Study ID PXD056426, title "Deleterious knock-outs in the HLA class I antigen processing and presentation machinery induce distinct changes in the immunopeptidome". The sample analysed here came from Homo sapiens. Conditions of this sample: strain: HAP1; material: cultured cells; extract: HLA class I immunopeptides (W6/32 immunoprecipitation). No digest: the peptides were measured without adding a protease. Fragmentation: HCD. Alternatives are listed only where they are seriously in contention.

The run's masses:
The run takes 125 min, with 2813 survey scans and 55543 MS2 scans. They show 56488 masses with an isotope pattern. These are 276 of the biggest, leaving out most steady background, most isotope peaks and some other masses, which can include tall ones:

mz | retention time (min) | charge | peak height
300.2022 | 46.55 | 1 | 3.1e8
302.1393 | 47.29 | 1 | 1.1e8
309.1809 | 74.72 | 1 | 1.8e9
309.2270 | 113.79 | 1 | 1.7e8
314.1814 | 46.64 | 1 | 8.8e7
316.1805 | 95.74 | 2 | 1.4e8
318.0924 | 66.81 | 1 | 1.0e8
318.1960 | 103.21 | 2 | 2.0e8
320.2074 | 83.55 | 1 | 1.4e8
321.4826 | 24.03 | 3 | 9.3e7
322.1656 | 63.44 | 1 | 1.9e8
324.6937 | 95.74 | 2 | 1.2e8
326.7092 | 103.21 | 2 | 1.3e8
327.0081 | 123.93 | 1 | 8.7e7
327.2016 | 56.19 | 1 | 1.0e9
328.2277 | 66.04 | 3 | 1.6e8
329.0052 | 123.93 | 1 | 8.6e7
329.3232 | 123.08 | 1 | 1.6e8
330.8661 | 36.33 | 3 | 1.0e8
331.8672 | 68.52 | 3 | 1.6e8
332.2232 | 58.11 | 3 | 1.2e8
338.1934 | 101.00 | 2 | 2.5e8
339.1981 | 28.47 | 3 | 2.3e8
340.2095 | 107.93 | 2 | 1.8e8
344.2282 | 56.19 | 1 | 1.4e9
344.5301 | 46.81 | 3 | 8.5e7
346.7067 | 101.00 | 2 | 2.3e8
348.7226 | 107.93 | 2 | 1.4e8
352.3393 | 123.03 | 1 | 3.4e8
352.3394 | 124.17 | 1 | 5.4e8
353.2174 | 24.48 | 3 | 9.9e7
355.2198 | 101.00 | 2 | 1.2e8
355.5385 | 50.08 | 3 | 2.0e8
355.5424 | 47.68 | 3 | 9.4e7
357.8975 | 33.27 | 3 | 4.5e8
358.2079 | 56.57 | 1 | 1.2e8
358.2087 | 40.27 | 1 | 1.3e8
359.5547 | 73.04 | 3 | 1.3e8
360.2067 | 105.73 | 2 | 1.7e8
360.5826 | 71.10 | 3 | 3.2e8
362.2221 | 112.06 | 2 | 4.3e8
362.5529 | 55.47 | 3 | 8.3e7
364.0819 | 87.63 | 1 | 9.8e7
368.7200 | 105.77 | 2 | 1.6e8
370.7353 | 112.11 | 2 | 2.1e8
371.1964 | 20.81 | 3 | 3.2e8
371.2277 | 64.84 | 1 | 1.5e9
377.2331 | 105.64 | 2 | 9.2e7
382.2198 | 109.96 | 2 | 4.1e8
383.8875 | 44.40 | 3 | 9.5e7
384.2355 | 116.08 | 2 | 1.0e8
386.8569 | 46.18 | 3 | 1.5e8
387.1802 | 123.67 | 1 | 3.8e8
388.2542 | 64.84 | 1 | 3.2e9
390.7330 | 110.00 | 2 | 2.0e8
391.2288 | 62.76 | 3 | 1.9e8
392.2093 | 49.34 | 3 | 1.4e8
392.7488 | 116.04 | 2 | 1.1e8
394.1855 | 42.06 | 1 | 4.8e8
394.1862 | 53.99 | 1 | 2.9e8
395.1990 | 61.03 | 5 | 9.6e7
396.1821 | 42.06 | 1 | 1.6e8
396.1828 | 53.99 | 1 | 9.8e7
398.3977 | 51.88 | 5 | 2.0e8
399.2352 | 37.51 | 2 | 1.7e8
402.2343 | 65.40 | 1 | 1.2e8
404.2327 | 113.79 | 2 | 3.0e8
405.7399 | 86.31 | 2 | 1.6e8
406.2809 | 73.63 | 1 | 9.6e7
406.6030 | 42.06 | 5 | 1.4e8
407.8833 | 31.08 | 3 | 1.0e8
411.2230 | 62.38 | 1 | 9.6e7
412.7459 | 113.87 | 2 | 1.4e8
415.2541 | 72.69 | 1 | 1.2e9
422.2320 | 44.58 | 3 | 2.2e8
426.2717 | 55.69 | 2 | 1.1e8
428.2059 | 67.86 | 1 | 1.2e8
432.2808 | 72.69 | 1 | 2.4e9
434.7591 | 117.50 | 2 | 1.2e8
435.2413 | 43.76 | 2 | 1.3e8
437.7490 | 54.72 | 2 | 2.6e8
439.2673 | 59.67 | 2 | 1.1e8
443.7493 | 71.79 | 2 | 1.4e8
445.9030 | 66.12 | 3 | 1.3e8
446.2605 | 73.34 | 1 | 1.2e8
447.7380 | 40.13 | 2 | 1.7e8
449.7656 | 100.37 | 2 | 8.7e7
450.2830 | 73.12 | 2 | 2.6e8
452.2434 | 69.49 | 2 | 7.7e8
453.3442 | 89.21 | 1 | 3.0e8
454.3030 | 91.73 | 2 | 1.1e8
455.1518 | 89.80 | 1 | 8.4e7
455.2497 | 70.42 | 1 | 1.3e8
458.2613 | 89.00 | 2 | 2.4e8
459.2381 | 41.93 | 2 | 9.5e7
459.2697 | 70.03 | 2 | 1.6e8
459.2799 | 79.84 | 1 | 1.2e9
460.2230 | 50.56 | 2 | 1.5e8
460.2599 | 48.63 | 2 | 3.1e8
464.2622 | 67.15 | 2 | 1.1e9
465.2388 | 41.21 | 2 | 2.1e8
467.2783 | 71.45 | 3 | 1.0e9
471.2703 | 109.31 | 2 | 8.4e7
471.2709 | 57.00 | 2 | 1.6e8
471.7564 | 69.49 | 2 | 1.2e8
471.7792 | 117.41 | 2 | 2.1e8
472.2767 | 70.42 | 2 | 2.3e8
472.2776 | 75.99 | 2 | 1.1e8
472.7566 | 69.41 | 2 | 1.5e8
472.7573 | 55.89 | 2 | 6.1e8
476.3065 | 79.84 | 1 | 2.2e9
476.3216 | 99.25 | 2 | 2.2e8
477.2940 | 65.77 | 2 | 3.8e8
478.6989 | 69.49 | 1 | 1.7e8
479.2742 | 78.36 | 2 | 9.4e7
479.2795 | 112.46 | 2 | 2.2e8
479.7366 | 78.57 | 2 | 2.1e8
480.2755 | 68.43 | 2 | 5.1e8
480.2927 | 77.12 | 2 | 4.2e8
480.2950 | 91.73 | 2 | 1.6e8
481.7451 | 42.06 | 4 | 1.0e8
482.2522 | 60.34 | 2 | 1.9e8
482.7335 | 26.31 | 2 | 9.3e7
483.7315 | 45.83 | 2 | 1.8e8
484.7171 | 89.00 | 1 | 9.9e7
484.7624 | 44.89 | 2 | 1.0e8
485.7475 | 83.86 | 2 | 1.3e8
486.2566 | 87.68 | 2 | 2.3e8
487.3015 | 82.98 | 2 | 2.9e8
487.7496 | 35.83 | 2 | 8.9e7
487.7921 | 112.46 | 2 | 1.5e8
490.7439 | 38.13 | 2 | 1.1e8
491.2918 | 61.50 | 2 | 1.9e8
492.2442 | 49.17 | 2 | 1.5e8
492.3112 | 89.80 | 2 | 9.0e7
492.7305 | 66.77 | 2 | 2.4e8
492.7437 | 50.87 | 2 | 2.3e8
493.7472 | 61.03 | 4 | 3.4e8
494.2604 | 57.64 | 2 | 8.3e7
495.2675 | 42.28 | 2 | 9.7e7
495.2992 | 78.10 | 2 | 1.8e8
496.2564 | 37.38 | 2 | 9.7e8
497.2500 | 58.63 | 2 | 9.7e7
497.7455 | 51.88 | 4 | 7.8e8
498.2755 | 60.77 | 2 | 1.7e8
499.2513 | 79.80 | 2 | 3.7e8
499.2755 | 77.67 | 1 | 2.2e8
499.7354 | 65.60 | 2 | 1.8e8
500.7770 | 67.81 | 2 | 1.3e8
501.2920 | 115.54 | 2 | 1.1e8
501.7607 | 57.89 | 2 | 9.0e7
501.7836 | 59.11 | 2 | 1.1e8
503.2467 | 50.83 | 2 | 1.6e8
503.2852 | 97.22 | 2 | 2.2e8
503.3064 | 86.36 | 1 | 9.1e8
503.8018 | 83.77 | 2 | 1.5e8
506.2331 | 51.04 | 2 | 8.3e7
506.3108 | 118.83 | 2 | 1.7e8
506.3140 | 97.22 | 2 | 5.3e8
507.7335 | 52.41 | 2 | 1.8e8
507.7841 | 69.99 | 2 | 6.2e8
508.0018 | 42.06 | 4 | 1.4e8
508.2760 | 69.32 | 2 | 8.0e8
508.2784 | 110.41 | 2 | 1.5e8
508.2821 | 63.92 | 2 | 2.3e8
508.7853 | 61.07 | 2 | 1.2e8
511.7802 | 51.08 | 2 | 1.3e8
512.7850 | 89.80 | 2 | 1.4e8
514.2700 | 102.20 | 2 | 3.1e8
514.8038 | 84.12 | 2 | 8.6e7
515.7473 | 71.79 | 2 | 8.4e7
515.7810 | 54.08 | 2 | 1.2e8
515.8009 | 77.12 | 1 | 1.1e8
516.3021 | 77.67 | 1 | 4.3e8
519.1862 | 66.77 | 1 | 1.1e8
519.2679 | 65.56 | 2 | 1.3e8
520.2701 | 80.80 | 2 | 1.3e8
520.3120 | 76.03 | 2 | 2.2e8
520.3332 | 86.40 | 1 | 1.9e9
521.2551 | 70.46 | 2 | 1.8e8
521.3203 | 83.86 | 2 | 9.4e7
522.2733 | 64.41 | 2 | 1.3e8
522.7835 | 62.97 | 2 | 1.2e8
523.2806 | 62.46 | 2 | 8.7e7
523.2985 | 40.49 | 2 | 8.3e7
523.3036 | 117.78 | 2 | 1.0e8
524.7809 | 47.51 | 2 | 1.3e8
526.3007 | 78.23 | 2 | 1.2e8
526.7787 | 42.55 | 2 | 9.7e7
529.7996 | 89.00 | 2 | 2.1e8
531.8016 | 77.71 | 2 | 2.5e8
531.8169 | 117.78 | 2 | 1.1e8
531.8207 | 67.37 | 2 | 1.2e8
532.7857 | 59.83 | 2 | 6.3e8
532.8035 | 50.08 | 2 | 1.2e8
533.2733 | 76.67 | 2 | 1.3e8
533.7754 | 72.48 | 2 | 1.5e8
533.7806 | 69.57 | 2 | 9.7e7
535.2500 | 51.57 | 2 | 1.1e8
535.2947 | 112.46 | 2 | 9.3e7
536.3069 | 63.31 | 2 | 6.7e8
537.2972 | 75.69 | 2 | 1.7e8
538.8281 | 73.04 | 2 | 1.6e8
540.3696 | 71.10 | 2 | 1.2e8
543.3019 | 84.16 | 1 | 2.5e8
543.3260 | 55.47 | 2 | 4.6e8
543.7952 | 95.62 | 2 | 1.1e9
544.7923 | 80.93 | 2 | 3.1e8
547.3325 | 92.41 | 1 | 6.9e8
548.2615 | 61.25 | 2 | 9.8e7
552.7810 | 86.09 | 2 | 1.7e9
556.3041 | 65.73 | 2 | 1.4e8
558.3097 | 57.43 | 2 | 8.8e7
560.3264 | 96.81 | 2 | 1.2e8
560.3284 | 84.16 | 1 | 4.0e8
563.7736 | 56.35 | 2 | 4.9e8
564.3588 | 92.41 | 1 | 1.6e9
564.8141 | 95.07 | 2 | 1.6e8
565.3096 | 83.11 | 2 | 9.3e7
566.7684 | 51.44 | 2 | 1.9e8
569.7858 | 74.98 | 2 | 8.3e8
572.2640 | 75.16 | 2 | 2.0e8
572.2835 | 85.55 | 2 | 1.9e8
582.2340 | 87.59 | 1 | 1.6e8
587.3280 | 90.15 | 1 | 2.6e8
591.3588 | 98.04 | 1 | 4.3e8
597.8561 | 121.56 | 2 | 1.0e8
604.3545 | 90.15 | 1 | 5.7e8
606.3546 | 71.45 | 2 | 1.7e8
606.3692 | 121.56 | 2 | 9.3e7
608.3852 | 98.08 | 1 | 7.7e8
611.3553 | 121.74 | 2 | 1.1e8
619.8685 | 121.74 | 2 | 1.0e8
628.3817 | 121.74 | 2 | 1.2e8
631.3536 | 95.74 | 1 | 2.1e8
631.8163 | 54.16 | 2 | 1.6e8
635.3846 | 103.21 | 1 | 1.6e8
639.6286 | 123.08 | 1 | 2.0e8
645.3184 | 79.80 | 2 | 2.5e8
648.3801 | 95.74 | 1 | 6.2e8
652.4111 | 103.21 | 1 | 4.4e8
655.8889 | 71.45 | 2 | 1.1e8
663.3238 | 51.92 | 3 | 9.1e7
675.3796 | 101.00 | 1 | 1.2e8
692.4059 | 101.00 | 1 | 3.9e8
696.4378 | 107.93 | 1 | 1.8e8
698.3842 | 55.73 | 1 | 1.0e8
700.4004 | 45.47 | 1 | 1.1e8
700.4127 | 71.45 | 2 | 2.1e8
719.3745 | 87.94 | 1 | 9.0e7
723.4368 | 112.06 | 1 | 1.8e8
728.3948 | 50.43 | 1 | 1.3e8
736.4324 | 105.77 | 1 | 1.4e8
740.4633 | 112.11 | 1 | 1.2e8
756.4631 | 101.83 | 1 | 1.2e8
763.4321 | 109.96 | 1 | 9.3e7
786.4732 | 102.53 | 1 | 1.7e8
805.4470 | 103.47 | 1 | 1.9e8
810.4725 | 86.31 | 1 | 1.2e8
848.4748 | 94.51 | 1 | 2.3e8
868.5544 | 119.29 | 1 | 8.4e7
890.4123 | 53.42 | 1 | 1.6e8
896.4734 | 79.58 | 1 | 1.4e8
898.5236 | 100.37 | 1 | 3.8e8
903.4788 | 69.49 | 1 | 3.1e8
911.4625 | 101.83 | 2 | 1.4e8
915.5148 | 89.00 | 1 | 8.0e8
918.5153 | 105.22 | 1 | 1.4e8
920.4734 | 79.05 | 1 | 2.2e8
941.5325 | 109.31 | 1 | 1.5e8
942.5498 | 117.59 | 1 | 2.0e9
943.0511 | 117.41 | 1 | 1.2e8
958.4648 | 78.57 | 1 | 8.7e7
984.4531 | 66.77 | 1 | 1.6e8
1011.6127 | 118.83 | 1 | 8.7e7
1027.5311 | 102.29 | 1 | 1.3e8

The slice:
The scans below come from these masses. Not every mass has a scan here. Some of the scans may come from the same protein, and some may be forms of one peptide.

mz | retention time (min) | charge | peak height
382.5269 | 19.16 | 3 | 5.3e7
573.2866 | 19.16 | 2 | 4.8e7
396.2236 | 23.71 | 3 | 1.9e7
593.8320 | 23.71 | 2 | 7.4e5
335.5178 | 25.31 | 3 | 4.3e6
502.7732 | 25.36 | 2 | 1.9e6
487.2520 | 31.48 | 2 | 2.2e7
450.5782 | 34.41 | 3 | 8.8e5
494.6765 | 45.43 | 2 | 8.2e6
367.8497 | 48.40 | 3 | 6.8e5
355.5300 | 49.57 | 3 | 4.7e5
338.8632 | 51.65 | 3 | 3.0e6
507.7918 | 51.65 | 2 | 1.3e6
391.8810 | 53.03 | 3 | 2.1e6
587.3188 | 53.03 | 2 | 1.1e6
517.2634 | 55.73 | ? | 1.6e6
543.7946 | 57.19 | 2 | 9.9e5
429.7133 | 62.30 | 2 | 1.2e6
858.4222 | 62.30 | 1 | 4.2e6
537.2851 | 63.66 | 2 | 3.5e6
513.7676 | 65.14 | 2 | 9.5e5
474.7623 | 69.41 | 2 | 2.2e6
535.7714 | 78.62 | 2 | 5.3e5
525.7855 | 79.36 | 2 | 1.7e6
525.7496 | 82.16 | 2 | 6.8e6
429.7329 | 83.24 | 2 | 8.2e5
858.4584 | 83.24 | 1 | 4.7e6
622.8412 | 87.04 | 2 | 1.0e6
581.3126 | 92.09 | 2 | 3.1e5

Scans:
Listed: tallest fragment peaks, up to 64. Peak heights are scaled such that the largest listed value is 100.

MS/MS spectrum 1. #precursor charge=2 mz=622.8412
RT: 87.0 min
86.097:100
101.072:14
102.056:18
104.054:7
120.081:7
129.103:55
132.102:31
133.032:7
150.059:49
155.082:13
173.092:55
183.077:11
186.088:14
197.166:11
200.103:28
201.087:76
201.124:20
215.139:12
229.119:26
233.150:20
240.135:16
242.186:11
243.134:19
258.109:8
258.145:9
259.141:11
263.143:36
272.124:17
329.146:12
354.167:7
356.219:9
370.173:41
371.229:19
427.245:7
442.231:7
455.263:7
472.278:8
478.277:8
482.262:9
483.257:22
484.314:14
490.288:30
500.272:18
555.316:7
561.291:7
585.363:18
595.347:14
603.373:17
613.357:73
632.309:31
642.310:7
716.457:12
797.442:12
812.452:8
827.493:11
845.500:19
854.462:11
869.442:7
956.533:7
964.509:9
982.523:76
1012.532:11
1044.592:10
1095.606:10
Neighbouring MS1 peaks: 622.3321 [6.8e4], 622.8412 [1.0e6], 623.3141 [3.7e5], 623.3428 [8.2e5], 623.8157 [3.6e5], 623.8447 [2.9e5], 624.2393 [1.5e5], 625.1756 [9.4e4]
Proposed peptide: AEAQELLKETL (confident)
Source protein: Ninein (NIN, Q8N4C6)
Fragment assignments:
mz,ion
132.102,y1
233.150,y2
490.288,y4
603.373,y5
716.457,y6
845.500,y7
1044.592,y9
201.087,b2
272.124,b3
642.310,b6
1012.532,b9
215.139,y2-H2O
472.278,y4-H2O
585.363,y5-H2O
827.493,y7-H2O
956.533,y8-NH3
478.277,y8-H2O²⁺
183.077,b2-H2O
173.092,a2
329.146,int(EAQ)
356.219,int(ELL)
442.231,int(AQEL)
484.314,int(ELLK)
86.097,immonium L/I
101.072,immonium Q
102.056,immonium E
Probably mixed in: KEIELPSGQLM [z=2] - y1 150.059, b2 258.145, y2 263.143, b3 371.229, b4 500.272, b5 613.357, y6 632.309, b7 797.442, b8 854.462, b9 982.523, b10 1095.606

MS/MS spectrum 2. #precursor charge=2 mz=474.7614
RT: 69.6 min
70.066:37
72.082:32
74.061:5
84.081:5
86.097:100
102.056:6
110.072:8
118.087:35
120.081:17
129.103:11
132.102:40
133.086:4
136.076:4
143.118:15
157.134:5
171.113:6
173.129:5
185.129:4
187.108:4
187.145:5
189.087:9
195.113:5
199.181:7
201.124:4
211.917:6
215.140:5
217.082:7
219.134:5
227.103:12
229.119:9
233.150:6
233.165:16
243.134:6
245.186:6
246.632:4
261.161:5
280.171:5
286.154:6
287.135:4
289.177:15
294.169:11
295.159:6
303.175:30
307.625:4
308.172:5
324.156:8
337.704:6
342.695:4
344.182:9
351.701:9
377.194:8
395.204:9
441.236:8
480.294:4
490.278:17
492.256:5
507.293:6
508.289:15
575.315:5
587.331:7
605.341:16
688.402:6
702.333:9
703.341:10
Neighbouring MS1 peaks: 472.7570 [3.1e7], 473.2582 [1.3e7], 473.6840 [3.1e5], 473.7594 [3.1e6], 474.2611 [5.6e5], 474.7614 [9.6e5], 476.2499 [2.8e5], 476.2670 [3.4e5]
Proposed peptide: GLHSLPPEV (confident)
Source protein: Volume-regulated anion channel subunit LRRC8E (LRRC8E, Q6NSJ5)
Fragment assignments:
mz,ion
118.087,y1
344.182,y3
441.236,y4
171.113,b2
308.172,b3
395.204,b4
508.289,b5
605.341,b6
303.175,b6²⁺
351.701,b7²⁺
229.119,y2-H2O
377.194,b4-H2O
490.278,b5-H2O
587.331,b6-H2O
294.169,b6-H2O²⁺
342.695,b7-H2O²⁺
143.118,a2
480.294,a5
173.129,int(SL-CO)
195.113,int(PP)
201.124,int(SL)
227.103,int(PE)
324.156,int(PPE)
70.066,immonium P
72.082,immonium V
86.097,immonium L/I
102.056,immonium E
110.072,immonium H

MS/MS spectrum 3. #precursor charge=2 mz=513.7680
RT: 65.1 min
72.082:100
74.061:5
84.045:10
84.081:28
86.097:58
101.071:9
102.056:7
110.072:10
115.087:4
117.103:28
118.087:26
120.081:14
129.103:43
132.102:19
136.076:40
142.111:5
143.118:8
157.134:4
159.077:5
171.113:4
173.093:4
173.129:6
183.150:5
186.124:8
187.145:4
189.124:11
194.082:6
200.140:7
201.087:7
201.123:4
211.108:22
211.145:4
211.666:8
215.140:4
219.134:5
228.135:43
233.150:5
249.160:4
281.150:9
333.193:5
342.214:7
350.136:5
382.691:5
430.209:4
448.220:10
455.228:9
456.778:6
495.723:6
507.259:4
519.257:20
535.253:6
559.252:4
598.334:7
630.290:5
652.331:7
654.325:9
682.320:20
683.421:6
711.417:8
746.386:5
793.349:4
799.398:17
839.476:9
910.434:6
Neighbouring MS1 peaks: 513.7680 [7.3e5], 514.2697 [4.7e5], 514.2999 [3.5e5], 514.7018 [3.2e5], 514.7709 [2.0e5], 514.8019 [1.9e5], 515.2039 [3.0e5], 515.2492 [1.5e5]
Proposed peptide: VQFGKDAYV (fairly confident)
Source protein: MICOS complex subunit MIC27 (APOOL, Q6UXV4)
Fragment assignments:
mz,ion
118.087,y1
281.150,y2
652.331,y6
799.398,y7
228.135,b2
746.386,b7
455.228,b8²⁺
910.434,y8-NH3
211.108,b2-NH3
200.140,a2
333.193,int(FGK)
350.136,int(DAY)
448.220,int(FGKD)
72.082,immonium V
84.045,immonium Q-NH3
84.081,immonium K-NH3
101.071,immonium Q
120.081,immonium F
136.076,immonium Y

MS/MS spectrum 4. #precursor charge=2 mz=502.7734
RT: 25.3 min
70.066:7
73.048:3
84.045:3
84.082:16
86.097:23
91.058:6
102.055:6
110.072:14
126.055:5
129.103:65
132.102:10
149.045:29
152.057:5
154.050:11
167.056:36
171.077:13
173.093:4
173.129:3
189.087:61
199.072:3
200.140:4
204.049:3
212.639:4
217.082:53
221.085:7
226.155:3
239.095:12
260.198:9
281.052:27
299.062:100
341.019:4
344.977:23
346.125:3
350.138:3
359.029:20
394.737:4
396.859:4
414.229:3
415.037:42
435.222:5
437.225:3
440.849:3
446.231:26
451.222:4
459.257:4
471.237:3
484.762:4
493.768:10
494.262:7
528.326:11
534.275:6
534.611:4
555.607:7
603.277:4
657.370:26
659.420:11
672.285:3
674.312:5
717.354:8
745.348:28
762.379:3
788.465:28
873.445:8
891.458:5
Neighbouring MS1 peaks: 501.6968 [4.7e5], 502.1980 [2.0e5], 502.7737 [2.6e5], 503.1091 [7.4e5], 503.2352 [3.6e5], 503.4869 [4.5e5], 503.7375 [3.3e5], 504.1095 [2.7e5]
Proposed peptide: SEETRAAKL (confident)
Source protein: Proline/serine-rich coiled-coil protein 1 (PSRC1, Q6PGN9)
Fragment assignments:
mz,ion
132.102,y1
260.198,y2
659.420,y6
788.465,y7
394.737,y7²⁺
459.257,y8²⁺
217.082,b2
346.125,b3
603.277,b5
674.312,b6
745.348,b7
873.445,b8
437.225,b8²⁺
199.072,b2-H2O
189.087,a2
717.354,a7
493.768,prec-H2O²⁺
494.262,prec-NH3²⁺
84.045,immonium E-H2O
84.082,immonium K-NH3
86.097,immonium L/I
102.055,immonium E

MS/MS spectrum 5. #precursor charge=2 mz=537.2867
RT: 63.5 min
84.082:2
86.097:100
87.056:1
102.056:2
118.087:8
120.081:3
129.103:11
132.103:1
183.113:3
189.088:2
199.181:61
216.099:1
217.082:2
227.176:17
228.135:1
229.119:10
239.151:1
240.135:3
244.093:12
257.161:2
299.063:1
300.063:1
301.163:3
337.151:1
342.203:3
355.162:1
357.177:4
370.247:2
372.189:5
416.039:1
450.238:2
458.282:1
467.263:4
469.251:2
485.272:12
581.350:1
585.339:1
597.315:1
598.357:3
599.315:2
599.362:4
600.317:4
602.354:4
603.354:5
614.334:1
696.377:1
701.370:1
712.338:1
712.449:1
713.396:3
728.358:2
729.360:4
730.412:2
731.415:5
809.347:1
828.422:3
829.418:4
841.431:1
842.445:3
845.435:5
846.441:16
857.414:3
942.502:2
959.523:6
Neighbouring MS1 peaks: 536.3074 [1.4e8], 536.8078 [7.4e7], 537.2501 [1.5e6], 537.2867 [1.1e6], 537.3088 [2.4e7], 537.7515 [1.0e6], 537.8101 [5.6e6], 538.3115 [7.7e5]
Proposed peptide: NEVRTLDNL (confident)
Source protein: Transcription initiation factor TFIID subunit 2 (TAF2, Q6P1X5)
Fragment assignments:
mz,ion
132.103,y1
731.415,y6
959.523,y8
244.093,b2
600.317,b5
713.396,b6
828.422,b7
228.135,y2-H2O
229.119,y2-NH3
942.502,y8-NH3
696.377,b6-NH3
87.056,a1
216.099,a2
86.097,immonium L/I
102.056,immonium E
Probably mixed in: ILDQKINEV [z=2] - y1 118.087, b2 227.176, b3 342.203, b5 598.357, y5 602.354, y6 730.412, y7 845.435

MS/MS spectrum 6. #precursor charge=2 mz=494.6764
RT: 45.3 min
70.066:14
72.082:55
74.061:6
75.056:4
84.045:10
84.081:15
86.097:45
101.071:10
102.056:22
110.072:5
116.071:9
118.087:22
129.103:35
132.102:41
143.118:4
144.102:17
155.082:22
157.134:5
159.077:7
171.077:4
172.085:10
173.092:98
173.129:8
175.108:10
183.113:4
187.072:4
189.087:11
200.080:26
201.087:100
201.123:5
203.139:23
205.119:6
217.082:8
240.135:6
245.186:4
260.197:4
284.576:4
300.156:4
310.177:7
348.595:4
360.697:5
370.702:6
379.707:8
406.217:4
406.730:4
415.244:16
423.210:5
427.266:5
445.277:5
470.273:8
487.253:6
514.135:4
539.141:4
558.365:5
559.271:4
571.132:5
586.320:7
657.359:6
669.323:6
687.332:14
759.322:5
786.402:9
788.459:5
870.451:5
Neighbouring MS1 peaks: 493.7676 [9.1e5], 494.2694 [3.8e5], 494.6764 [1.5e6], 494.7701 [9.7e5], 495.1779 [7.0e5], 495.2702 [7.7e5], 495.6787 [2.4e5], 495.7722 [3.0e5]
Proposed peptide: unidentified

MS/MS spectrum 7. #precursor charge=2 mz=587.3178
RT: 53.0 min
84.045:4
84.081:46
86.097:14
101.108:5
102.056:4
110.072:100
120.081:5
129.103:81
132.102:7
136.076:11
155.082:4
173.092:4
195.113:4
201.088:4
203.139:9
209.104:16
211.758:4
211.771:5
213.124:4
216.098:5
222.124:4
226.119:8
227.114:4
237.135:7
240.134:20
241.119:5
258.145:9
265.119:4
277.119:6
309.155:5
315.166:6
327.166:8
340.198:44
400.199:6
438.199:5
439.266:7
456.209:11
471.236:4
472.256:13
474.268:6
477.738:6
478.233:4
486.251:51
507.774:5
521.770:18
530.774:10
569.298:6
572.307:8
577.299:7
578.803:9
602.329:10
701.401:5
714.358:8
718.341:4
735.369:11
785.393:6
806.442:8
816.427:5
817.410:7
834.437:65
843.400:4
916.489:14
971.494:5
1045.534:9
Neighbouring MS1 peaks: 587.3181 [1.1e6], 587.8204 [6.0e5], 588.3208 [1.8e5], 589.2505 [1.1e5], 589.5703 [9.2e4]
Proposed peptide: KESQVYVHAL (confident)
Source protein: Antizyme inhibitor 1 (AZIN1, O14977)
Fragment assignments:
mz,ion
132.102,y1
203.139,y2
340.198,y3
439.266,y4
602.329,y5
701.401,y6
916.489,y8
1045.534,y9
258.145,b2
572.307,b5
735.369,b6
834.437,b7
971.494,b8
486.251,b8²⁺
521.770,b9²⁺
240.134,b2-H2O
241.119,b2-NH3
327.166,b3-H2O
456.209,b4-NH3
718.341,b6-NH3
816.427,b7-H2O
817.410,b7-NH3
477.738,b8-NH3²⁺
101.108,a1
806.442,a7
578.803,prec-NH3²⁺
209.104,int(HA)
216.098,int(SQ)
237.135,int(VH)
315.166,int(SQV)
400.199,int(YVH)
471.236,int(YVHA)
478.233,int(SQVY)
84.045,immonium E-H2O
84.081,immonium K-NH3
86.097,immonium L/I
102.056,immonium E
110.072,immonium H
136.076,immonium Y

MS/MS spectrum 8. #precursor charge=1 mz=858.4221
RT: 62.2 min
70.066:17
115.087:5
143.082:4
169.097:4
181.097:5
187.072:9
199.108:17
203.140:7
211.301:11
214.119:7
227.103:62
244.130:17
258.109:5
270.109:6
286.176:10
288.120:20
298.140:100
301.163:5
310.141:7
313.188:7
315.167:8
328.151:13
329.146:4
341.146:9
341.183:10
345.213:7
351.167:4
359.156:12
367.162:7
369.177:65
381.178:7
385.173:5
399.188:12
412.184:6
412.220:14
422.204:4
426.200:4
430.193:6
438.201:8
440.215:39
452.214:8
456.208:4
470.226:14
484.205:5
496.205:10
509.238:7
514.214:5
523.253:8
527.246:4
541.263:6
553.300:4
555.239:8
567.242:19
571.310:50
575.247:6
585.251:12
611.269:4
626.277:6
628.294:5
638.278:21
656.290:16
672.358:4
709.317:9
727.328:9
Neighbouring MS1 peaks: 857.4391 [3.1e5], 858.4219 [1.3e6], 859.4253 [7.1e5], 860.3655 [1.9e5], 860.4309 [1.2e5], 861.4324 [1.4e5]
Proposed peptide: GETPEAAAL (confident)
Source protein: ADP-sugar pyrophosphatase (NUDT5, Q9UKK9)
Fragment assignments:
mz,ion
203.140,y2
345.213,y4
571.310,y6
672.358,y7
187.072,b2
288.120,b3
385.173,b4
514.214,b5
585.251,b6
656.290,b7
727.328,b8
553.300,y6-H2O
367.162,b4-H2O
496.205,b5-H2O
567.242,b6-H2O
638.278,b7-H2O
709.317,b8-H2O
628.294,a7
214.119,int(AAA)
298.140,int(PEA)
310.141,int(ETP-H2O)
328.151,int(ETP)
369.177,int(PEAA)
399.188,int(TPEA)
440.215,int(PEAAA)
70.066,immonium P

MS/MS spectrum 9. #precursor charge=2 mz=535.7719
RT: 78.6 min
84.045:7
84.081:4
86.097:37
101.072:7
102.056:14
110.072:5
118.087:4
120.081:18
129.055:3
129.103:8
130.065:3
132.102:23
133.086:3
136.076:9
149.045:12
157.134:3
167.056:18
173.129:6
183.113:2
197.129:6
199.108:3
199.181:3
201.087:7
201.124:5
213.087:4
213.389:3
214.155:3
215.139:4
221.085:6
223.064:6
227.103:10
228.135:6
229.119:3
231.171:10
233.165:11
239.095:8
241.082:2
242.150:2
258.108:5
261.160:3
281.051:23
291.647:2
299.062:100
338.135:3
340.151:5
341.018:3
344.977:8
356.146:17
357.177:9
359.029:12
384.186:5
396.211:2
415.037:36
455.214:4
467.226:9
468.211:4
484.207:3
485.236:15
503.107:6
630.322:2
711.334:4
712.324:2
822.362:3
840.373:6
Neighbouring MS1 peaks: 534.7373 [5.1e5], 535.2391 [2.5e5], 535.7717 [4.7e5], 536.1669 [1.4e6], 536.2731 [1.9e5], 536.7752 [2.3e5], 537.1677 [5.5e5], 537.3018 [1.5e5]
Proposed peptide: QEVQPEEVL (confident)
Source protein: GTPase-activating protein and VPS9 domain-containing protein 1 (GAPVD1, Q14C86)
Fragment assignments:
mz,ion
132.102,y1
231.171,y2
258.108,b2
357.177,b3
485.236,b4
711.334,b6
840.373,b7
241.082,b2-NH3
340.151,b3-NH3
467.226,b4-H2O
468.211,b4-NH3
822.362,b7-H2O
101.072,a1
338.135,int(PEE-H2O)
356.146,int(PEE)
455.214,int(PEEV)
484.207,int(QPEE)
84.045,immonium E-H2O
86.097,immonium L/I
102.056,immonium E

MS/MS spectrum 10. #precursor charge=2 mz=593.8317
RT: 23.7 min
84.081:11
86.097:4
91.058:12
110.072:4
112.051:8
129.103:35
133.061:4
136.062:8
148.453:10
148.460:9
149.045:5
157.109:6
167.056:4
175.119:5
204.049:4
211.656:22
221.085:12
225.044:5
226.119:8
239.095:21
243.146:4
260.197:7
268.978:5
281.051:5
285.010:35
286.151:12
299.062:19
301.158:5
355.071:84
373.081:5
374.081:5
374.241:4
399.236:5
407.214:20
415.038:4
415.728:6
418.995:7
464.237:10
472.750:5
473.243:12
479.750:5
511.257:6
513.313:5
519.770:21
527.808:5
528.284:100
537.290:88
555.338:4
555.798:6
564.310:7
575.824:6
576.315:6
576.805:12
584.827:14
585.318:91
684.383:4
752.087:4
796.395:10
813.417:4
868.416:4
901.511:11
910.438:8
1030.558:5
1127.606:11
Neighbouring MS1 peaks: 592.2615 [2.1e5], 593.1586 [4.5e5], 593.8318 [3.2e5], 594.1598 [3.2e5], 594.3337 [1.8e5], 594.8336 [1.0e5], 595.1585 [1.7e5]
Proposed peptide: REIREENKL (confident)
Source protein: Abnormal spindle-like microcephaly-associated protein (ASPM, Q8IZT6)
Fragment assignments:
mz,ion
260.197,y2
374.241,y3
901.511,y7
1030.558,y8
286.151,b2
399.236,b3
555.338,b4
684.383,b5
813.417,b6
407.214,b6²⁺
464.237,b7²⁺
528.284,b8²⁺
796.395,b6-NH3
910.438,b7-NH3
519.770,b8-NH3²⁺
584.827,prec-H2O²⁺
585.318,prec-NH3²⁺
84.081,immonium K-NH3
86.097,immonium L/I

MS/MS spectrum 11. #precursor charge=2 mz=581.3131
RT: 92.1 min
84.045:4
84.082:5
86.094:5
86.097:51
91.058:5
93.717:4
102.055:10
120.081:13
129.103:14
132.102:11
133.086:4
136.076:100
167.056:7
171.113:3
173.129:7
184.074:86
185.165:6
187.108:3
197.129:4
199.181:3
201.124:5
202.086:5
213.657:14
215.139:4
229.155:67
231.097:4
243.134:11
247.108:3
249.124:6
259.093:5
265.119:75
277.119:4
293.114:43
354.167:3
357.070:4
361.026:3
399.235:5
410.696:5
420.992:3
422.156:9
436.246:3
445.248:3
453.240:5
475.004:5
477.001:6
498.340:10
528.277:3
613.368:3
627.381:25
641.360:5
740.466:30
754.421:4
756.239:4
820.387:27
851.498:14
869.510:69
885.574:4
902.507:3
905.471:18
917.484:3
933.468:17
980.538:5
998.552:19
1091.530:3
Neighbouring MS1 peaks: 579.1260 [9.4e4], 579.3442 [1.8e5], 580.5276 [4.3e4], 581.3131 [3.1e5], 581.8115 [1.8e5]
Proposed peptide: YEELERIPL (confident)
Source protein: Selenoprotein M (SELENOM, Q8WWX9)
Fragment assignments:
mz,ion
132.102,y1
229.155,y2
498.340,y4
627.381,y5
740.466,y6
869.510,y7
998.552,y8
293.114,b2
422.156,b3
820.387,b6
410.696,b6²⁺
933.468,b7
851.498,y7-H2O
980.538,y8-H2O
265.119,a2
905.471,a7
215.139,int(EL-CO)
231.097,int(EE-CO)
243.134,int(EL)
259.093,int(EE)
399.235,int(LER)
528.277,int(ELER)
84.045,immonium E-H2O
86.097,immonium L/I
102.055,immonium E
136.076,immonium Y

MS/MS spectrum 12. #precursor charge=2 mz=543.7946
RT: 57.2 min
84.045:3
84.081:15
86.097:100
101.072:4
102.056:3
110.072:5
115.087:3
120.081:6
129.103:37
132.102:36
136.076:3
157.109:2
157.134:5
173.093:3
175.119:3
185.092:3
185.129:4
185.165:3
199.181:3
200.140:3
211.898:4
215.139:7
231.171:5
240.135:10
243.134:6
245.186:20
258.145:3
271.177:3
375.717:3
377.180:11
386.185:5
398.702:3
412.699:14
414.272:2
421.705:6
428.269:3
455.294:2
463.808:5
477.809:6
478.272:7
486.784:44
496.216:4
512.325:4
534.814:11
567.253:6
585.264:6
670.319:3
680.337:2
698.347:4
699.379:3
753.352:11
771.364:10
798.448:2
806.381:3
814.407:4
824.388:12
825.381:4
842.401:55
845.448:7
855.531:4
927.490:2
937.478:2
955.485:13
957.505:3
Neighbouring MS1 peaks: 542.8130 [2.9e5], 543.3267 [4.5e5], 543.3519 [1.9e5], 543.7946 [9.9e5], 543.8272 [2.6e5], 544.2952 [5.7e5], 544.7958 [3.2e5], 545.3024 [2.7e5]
Proposed peptide: KEPSGGGGTALL (fairly confident)
Source protein: mRNA decay activator protein ZFP36L2 (ZFP36L2, P47974)
Fragment assignments:
mz,ion
132.102,y1
245.186,y2
258.145,b2
670.319,b8
771.364,b9
386.185,b9²⁺
842.401,b10
421.705,b10²⁺
955.485,b11
240.135,b2-H2O
753.352,b9-H2O
377.180,b9-H2O²⁺
824.388,b10-H2O
825.381,b10-NH3
412.699,b10-H2O²⁺
937.478,b11-H2O
814.407,a10
927.490,a11
157.134,int(AL-CO)
173.093,int(TA)
185.092,int(PS)
185.129,int(AL)
84.045,immonium E-H2O
84.081,immonium K-NH3
86.097,immonium L/I
102.056,immonium E

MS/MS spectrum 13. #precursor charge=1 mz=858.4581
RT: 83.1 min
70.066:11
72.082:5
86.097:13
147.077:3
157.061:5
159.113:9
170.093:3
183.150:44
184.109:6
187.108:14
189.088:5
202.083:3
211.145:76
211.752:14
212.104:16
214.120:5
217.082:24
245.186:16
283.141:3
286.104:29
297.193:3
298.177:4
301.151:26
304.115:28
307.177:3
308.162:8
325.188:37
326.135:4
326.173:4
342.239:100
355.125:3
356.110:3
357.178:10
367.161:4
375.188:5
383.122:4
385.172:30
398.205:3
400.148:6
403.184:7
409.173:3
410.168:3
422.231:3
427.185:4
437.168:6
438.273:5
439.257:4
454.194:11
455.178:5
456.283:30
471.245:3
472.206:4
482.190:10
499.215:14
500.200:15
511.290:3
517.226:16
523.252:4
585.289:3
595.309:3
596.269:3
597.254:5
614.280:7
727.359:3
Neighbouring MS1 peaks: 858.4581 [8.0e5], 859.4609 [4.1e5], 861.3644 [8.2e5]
Proposed peptide: SESVNPIL (confident)
Source protein: Abnormal spindle-like microcephaly-associated protein (ASPM, Q8IZT6)
Fragment assignments:
mz,ion
245.186,y2
342.239,y3
456.283,y4
217.082,b2
304.115,b3
403.184,b4
517.226,b5
614.280,b6
727.359,b7
438.273,y4-H2O
439.257,y4-NH3
385.172,b4-H2O
499.215,b5-H2O
500.200,b5-NH3
596.269,b6-H2O
597.254,b6-NH3
189.088,a2
375.188,a4
159.113,int(SV-CO)
183.150,int(PI-CO)
184.109,int(NP-CO)
187.108,int(SV)
211.145,int(PI)
212.104,int(NP)
214.120,int(VN)
283.141,int(SVN-H2O)
301.151,int(SVN)
325.188,int(NPI)
398.205,int(SVNP)
70.066,immonium P
72.082,immonium V
86.097,immonium L/I

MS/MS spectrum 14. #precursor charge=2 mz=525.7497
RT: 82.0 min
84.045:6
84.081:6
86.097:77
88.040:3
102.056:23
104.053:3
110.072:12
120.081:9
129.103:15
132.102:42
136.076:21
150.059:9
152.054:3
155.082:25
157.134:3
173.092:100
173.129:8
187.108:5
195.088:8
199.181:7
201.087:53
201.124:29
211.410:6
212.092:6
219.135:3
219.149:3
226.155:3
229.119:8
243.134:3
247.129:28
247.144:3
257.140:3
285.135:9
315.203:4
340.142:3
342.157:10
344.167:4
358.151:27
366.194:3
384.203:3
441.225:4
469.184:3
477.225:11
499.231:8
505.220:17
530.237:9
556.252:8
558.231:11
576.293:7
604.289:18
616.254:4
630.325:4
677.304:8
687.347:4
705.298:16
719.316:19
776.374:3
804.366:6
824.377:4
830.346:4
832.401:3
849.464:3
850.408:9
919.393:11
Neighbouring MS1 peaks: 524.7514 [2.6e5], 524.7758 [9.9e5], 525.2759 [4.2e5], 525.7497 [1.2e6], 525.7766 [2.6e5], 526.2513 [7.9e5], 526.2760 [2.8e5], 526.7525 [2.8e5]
Proposed peptide: AEYGHFVDI (confident)
Source protein: Transcription initiation factor TFIID subunit 2 (TAF2, Q6P1X5)
Fragment assignments:
mz,ion
132.102,y1
247.129,y2
630.325,y5
687.347,y6
850.408,y7
201.087,b2
558.231,b5
705.298,b6
804.366,b7
919.393,b8
229.119,y2-H2O
832.401,y7-H2O
173.092,a2
530.237,a5
677.304,a6
776.374,a7
195.088,int(GH)
219.149,int(FV-CO)
247.144,int(FV)
257.140,int(HF-CO)
285.135,int(HF)
342.157,int(GHF)
358.151,int(YGH)
384.203,int(HFV)
441.225,int(GHFV)
499.231,int(HFVD)
505.220,int(YGHF)
84.045,immonium E-H2O
86.097,immonium L/I
88.040,immonium D
102.056,immonium E
110.072,immonium H
120.081,immonium F
136.076,immonium Y

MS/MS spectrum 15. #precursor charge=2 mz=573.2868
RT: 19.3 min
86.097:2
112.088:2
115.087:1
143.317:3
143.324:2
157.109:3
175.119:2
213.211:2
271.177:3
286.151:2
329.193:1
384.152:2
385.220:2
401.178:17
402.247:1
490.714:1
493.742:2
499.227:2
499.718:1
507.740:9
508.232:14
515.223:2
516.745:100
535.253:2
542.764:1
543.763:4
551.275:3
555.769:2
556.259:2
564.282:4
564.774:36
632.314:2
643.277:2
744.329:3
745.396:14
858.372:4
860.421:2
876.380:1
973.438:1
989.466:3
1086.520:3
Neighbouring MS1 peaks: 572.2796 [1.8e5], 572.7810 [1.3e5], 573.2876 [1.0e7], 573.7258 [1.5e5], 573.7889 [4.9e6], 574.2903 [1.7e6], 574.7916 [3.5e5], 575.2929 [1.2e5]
Proposed peptide: REDNQTNRL (confident)
Source protein: Guanine nucleotide-binding protein G(s) subunit alpha isoforms short (GNAS, P63092)
Fragment assignments:
mz,ion
402.247,y3
745.396,y6
860.421,y7
989.466,y8
286.151,b2
401.178,b3
515.223,b4
643.277,b5
744.329,b6
858.372,b7
507.740,b8²⁺
271.177,y2-NH3
385.220,y3-NH3
384.152,b3-NH3
499.227,b8-NH3²⁺
564.282,prec-H2O²⁺
564.774,prec-NH3²⁺
86.097,immonium L/I
112.088,immonium R-NH3

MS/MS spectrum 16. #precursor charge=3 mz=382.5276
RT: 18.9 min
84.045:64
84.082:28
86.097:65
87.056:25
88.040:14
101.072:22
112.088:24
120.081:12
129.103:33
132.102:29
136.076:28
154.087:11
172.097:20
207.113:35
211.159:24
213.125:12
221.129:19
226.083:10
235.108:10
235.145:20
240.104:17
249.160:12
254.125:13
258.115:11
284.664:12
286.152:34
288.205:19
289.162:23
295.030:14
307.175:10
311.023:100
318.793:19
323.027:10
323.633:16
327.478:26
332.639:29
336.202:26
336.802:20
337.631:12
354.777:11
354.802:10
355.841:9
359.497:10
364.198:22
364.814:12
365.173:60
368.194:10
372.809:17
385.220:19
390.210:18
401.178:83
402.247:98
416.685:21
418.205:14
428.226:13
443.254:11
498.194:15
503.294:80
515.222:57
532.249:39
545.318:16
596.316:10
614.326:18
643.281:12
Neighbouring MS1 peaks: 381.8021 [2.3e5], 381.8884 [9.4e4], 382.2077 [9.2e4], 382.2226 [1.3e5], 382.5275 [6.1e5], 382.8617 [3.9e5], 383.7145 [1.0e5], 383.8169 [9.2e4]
Same neutral mass as scan 15, at another charge and at about the same time. Recurring here: scan 15's b2, b3, b4, b5 and y3.
Proposed peptide: REDNQTNRL (confident)
Source protein: Guanine nucleotide-binding protein G(s) subunit alpha isoforms short (GNAS, P63092)
Fragment assignments:
mz,ion
132.102,y1
288.205,y2
402.247,y3
503.294,y4
286.152,b2
401.178,b3
515.222,b4
258.115,b4²⁺
643.281,b5
385.220,y3-NH3
614.326,y5-NH3
307.175,y5-H2O²⁺
364.198,y6-H2O²⁺
498.194,b4-NH3
84.045,immonium E-H2O
86.097,immonium L/I
87.056,immonium N
88.040,immonium D
101.072,immonium Q
112.088,immonium R-NH3

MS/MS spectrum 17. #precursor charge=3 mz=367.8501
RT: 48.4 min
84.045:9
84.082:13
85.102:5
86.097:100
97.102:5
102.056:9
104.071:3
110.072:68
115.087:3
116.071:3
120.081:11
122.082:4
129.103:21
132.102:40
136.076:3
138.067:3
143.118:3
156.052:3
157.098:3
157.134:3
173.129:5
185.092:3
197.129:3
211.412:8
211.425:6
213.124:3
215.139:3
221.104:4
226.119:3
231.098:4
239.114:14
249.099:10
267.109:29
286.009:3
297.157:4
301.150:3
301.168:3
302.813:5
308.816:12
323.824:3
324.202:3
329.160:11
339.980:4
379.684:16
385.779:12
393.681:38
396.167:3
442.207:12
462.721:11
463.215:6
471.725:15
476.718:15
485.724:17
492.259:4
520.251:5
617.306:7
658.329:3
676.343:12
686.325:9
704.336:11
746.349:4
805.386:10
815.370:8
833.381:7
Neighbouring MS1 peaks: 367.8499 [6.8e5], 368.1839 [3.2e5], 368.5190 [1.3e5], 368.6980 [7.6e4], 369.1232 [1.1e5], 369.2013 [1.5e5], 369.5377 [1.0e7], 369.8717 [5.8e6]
Proposed peptide: HEFSREPSL (confident)
Source protein: Repressor of RNA polymerase III transcription MAF1 homolog (MAF1, Q9H063)
Fragment assignments:
mz,ion
132.102,y1
301.168,y5²⁺
267.109,b2
329.160,b5²⁺
393.681,b6²⁺
442.207,b7²⁺
485.724,b8²⁺
249.099,b2-H2O
396.167,b3-H2O
476.718,b8-H2O²⁺
239.114,a2
157.098,int(PS-CO)
185.092,int(PS)
520.251,int(EFSR)
84.045,immonium E-H2O
86.097,immonium L/I
102.056,immonium E
110.072,immonium H
120.081,immonium F

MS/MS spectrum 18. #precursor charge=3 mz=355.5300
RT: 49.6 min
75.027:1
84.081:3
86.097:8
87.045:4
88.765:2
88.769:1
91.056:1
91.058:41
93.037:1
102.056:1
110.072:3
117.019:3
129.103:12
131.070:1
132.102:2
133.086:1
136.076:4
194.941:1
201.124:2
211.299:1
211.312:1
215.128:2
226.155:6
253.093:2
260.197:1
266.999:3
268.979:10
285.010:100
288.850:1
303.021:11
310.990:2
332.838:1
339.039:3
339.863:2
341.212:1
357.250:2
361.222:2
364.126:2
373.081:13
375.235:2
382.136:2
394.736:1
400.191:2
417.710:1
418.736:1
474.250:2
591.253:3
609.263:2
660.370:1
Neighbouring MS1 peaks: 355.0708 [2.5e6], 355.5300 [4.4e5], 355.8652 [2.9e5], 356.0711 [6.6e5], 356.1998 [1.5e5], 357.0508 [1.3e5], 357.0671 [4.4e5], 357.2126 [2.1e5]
Proposed peptide: VEDHINPKL (fairly confident)
Source protein: Protein O-mannosyl-transferase 2 (POMT2, Q9UKY4)
Fragment assignments:
mz,ion
132.102,y1
260.197,y2
357.250,y3
361.222,y6²⁺
418.736,y7²⁺
474.250,y8-H2O²⁺
201.124,a2
84.081,immonium K-NH3
86.097,immonium L/I
102.056,immonium E
110.072,immonium H

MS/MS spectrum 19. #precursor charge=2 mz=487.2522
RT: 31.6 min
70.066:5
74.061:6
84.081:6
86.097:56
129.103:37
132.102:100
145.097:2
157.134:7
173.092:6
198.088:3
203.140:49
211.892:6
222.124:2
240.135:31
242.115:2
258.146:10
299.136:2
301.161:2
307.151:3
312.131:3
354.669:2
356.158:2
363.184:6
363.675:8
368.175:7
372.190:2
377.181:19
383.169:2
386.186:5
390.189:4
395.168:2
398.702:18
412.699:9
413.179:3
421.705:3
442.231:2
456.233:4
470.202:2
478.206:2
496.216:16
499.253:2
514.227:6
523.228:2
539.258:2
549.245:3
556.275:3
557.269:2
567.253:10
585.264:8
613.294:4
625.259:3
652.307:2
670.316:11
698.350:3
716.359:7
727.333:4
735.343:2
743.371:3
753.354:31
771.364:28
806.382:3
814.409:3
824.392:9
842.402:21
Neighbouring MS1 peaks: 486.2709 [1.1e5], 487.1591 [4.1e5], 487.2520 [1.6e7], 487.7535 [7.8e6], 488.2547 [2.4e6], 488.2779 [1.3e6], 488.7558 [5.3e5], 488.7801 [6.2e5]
Against scan 12, the neutral mass is about 113.08 Da lighter. The peaks in common include that scan's b2, b8, b9, b9²⁺, b10, b10²⁺ and y1.
Proposed peptide: KEPSGGGGTAL (confident)
Source protein: mRNA decay activator protein ZFP36L2 (ZFP36L2, P47974)
Fragment assignments:
mz,ion
132.102,y1
203.140,y2
716.359,y9
258.146,b2
442.231,b4
499.253,b5
556.275,b6
613.294,b7
307.151,b7²⁺
670.316,b8
771.364,b9
386.186,b9²⁺
842.402,b10
421.705,b10²⁺
698.350,y9-H2O
240.135,b2-H2O
652.307,b8-H2O
753.354,b9-H2O
377.181,b9-H2O²⁺
824.392,b10-H2O
412.699,b10-H2O²⁺
743.371,a9
814.409,a10
145.097,int(TA-CO)
173.092,int(TA)
242.115,int(PSG)
299.136,int(PSGG)
356.158,int(PSGGG)
413.179,int(PSGGGG)
70.066,immonium P
74.061,immonium T
84.081,immonium K-NH3
86.097,immonium L/I

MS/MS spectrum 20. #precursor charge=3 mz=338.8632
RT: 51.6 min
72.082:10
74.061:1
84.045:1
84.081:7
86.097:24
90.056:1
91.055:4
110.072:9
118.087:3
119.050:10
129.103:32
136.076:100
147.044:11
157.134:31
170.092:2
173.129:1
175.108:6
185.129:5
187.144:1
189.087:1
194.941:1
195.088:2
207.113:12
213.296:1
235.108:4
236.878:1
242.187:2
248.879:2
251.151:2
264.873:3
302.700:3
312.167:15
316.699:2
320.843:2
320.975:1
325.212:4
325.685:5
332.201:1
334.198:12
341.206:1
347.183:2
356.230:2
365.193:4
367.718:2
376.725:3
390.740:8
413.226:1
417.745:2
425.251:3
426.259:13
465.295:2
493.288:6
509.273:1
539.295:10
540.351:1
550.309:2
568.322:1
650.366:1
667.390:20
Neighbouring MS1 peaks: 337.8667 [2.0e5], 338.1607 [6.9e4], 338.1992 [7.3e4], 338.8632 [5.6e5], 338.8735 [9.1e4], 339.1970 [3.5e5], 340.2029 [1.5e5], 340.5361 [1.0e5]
Proposed peptide: YAIKNIHGV (confident)
Source protein: Dynamin-2 (DNM2, P50570)
Fragment assignments:
mz,ion
118.087,y1
175.108,y2
312.167,y3
425.251,y4
539.295,y5
667.390,y6
334.198,y6²⁺
390.740,y7²⁺
426.259,y8²⁺
235.108,b2
650.366,y6-NH3
325.685,y6-NH3²⁺
417.745,y8-NH3²⁺
207.113,a2
157.134,int(AI-CO)
185.129,int(AI)
195.088,int(HG)
242.187,int(IK)
251.151,int(IH)
356.230,int(IKN)
365.193,int(NIH)
493.288,int(KNIH)
72.082,immonium V
84.081,immonium K-NH3
86.097,immonium L/I
110.072,immonium H
136.076,immonium Y

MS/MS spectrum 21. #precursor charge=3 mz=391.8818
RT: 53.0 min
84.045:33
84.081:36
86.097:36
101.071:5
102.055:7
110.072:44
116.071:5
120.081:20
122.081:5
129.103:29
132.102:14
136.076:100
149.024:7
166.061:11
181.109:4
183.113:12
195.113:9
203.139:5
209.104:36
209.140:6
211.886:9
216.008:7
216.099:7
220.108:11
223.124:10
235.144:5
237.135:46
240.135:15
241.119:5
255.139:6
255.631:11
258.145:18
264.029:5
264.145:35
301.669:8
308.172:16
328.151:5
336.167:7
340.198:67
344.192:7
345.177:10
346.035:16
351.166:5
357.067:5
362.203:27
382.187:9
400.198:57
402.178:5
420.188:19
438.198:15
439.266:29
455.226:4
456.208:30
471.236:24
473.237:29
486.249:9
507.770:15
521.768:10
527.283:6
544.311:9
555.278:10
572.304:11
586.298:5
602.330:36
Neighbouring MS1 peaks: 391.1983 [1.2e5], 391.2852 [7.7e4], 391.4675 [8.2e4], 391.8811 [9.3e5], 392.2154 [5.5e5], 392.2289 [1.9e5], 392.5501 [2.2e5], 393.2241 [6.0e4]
The same neutral mass as scan 7, in a different charge state and at about the same time. The peaks in common include scan 7's b5, b8²⁺, b9²⁺, y1, y2, y3, y4 and y5.
Proposed peptide: KESQVYVHAL (confident)
Source protein: Antizyme inhibitor 1 (AZIN1, O14977)
Fragment assignments:
mz,ion
132.102,y1
203.139,y2
340.198,y3
439.266,y4
602.330,y5
301.669,y5²⁺
258.145,b2
345.177,b3
473.237,b4
572.304,b5
486.249,b8²⁺
521.768,b9²⁺
240.135,b2-H2O
241.119,b2-NH3
328.151,b3-NH3
455.226,b4-H2O
456.208,b4-NH3
555.278,b5-NH3
544.311,a5
181.109,int(HA-CO)
209.104,int(HA)
209.140,int(VH-CO)
216.099,int(SQ)
237.135,int(VH)
308.172,int(VHA)
400.198,int(YVH)
471.236,int(YVHA)
84.045,immonium E-H2O
84.081,immonium K-NH3
86.097,immonium L/I
101.071,immonium Q
102.055,immonium E
110.072,immonium H
136.076,immonium Y

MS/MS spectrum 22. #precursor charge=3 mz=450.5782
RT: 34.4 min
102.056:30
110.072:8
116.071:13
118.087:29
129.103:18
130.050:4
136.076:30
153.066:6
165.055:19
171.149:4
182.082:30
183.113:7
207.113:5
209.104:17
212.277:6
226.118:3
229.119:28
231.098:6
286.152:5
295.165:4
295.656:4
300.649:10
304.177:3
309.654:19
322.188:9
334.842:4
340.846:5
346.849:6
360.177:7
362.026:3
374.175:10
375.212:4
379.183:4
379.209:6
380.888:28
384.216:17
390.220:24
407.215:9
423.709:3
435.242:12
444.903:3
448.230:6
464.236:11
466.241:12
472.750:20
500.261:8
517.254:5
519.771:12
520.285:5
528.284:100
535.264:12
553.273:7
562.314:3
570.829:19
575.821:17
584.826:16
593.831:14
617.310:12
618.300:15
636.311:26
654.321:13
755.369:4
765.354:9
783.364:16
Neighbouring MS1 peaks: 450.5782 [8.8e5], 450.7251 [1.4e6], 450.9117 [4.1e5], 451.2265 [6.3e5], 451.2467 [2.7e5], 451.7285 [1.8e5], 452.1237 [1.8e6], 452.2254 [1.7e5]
Compared with scan 10, this peptide measures about 163.06 Da heavier. Recurring here: that scan's b2, b6²⁺, b7²⁺ and b8²⁺.
Proposed peptide: REIREENKLY (confident)
Source protein: Abnormal spindle-like microcephaly-associated protein (ASPM, Q8IZT6)
Fragment assignments:
mz,ion
182.082,y1
295.165,y2
286.152,b2
407.215,b6²⁺
464.236,b7²⁺
528.284,b8²⁺
584.826,b9²⁺
519.771,b8-NH3²⁺
575.821,b9-H2O²⁺
444.903,prec-NH3³⁺
102.056,immonium E
136.076,immonium Y

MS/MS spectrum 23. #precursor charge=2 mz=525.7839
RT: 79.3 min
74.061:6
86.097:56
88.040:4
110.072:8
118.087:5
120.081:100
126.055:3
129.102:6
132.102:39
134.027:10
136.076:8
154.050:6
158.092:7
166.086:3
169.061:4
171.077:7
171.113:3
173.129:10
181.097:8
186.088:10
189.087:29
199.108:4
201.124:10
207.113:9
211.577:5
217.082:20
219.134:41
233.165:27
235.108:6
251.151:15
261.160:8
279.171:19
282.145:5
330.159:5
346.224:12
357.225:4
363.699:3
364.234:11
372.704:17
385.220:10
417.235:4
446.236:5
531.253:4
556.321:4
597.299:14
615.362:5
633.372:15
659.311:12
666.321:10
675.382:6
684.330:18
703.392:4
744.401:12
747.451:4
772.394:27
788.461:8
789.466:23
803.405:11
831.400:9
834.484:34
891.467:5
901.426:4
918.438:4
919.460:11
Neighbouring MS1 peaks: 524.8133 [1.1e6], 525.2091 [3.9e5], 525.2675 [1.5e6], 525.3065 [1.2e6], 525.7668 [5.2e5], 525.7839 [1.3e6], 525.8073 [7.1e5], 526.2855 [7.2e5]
Proposed peptide: SESARQLFL (confident)
Source protein: U3 small nucleolar RNA-associated protein 6 homolog (UTP6, Q9NYH9)
Fragment assignments:
mz,ion
132.102,y1
279.171,y2
747.451,y6
834.484,y7
217.082,b2
531.253,b5
659.311,b6
330.159,b6²⁺
772.394,b7
919.460,b8
261.160,y2-H2O
189.087,a2
744.401,a7
891.467,a8
86.097,immonium L/I
120.081,immonium F

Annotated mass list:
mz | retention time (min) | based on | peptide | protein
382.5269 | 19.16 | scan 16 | REDNQTNRL | GNAS
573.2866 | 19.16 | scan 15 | REDNQTNRL | GNAS
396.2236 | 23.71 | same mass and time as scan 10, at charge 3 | REIREENKL | ASPM
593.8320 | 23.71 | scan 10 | REIREENKL | ASPM
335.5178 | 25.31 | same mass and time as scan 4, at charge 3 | SEETRAAKL | PSRC1
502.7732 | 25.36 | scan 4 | SEETRAAKL | PSRC1
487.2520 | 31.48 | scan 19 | KEPSGGGGTAL | ZFP36L2
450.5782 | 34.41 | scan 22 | REIREENKLY | ASPM
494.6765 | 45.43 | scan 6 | no label | -
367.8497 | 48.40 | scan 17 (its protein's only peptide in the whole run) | HEFSREPSL | MAF1 (rests on one peptide)
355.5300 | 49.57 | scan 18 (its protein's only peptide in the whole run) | VEDHINPKL | POMT2 (rests on one peptide)
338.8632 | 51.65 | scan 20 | YAIKNIHGV | DNM2
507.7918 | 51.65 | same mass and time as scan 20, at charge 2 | YAIKNIHGV | DNM2
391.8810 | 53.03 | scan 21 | KESQVYVHAL | AZIN1
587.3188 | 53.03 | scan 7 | KESQVYVHAL | AZIN1
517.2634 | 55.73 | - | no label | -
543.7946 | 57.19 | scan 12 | KEPSGGGGTALL | ZFP36L2
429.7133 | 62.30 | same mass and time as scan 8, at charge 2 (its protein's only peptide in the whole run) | GETPEAAAL | NUDT5 (rests on one peptide)
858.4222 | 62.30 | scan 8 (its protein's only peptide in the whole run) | GETPEAAAL | NUDT5 (rests on one peptide)
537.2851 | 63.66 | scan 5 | NEVRTLDNL | TAF2
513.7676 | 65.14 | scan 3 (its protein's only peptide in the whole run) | VQFGKDAYV | APOOL (rests on one peptide)
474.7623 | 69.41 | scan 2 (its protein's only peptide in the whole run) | GLHSLPPEV | LRRC8E (rests on one peptide)
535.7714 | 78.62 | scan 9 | QEVQPEEVL | GAPVD1
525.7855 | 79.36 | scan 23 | SESARQLFL | UTP6
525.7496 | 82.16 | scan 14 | AEYGHFVDI | TAF2
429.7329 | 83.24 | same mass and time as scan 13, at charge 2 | SESVNPIL | ASPM
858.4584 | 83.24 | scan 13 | SESVNPIL | ASPM
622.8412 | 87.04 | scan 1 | AEAQELLKETL | NIN
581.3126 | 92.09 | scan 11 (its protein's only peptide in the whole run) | YEELERIPL | SELENOM (rests on one peptide)

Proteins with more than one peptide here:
- Scans 5 and 14: 2 peptides of Transcription initiation factor TFIID subunit 2 (TAF2, Q6P1X5). These scans cover residues 814-822 and 878-886 of its 1199 residues.
- Scans 10, 13 and 22: 3 peptides of Abnormal spindle-like microcephaly-associated protein (ASPM, Q8IZT6). These scans cover residues 384-391 and 3241-3250 of its 3477 residues.
- Scans 12 and 19: 2 peptides of mRNA decay activator protein ZFP36L2 (ZFP36L2, P47974). These scans cover residues 102-113 of its 494 residues.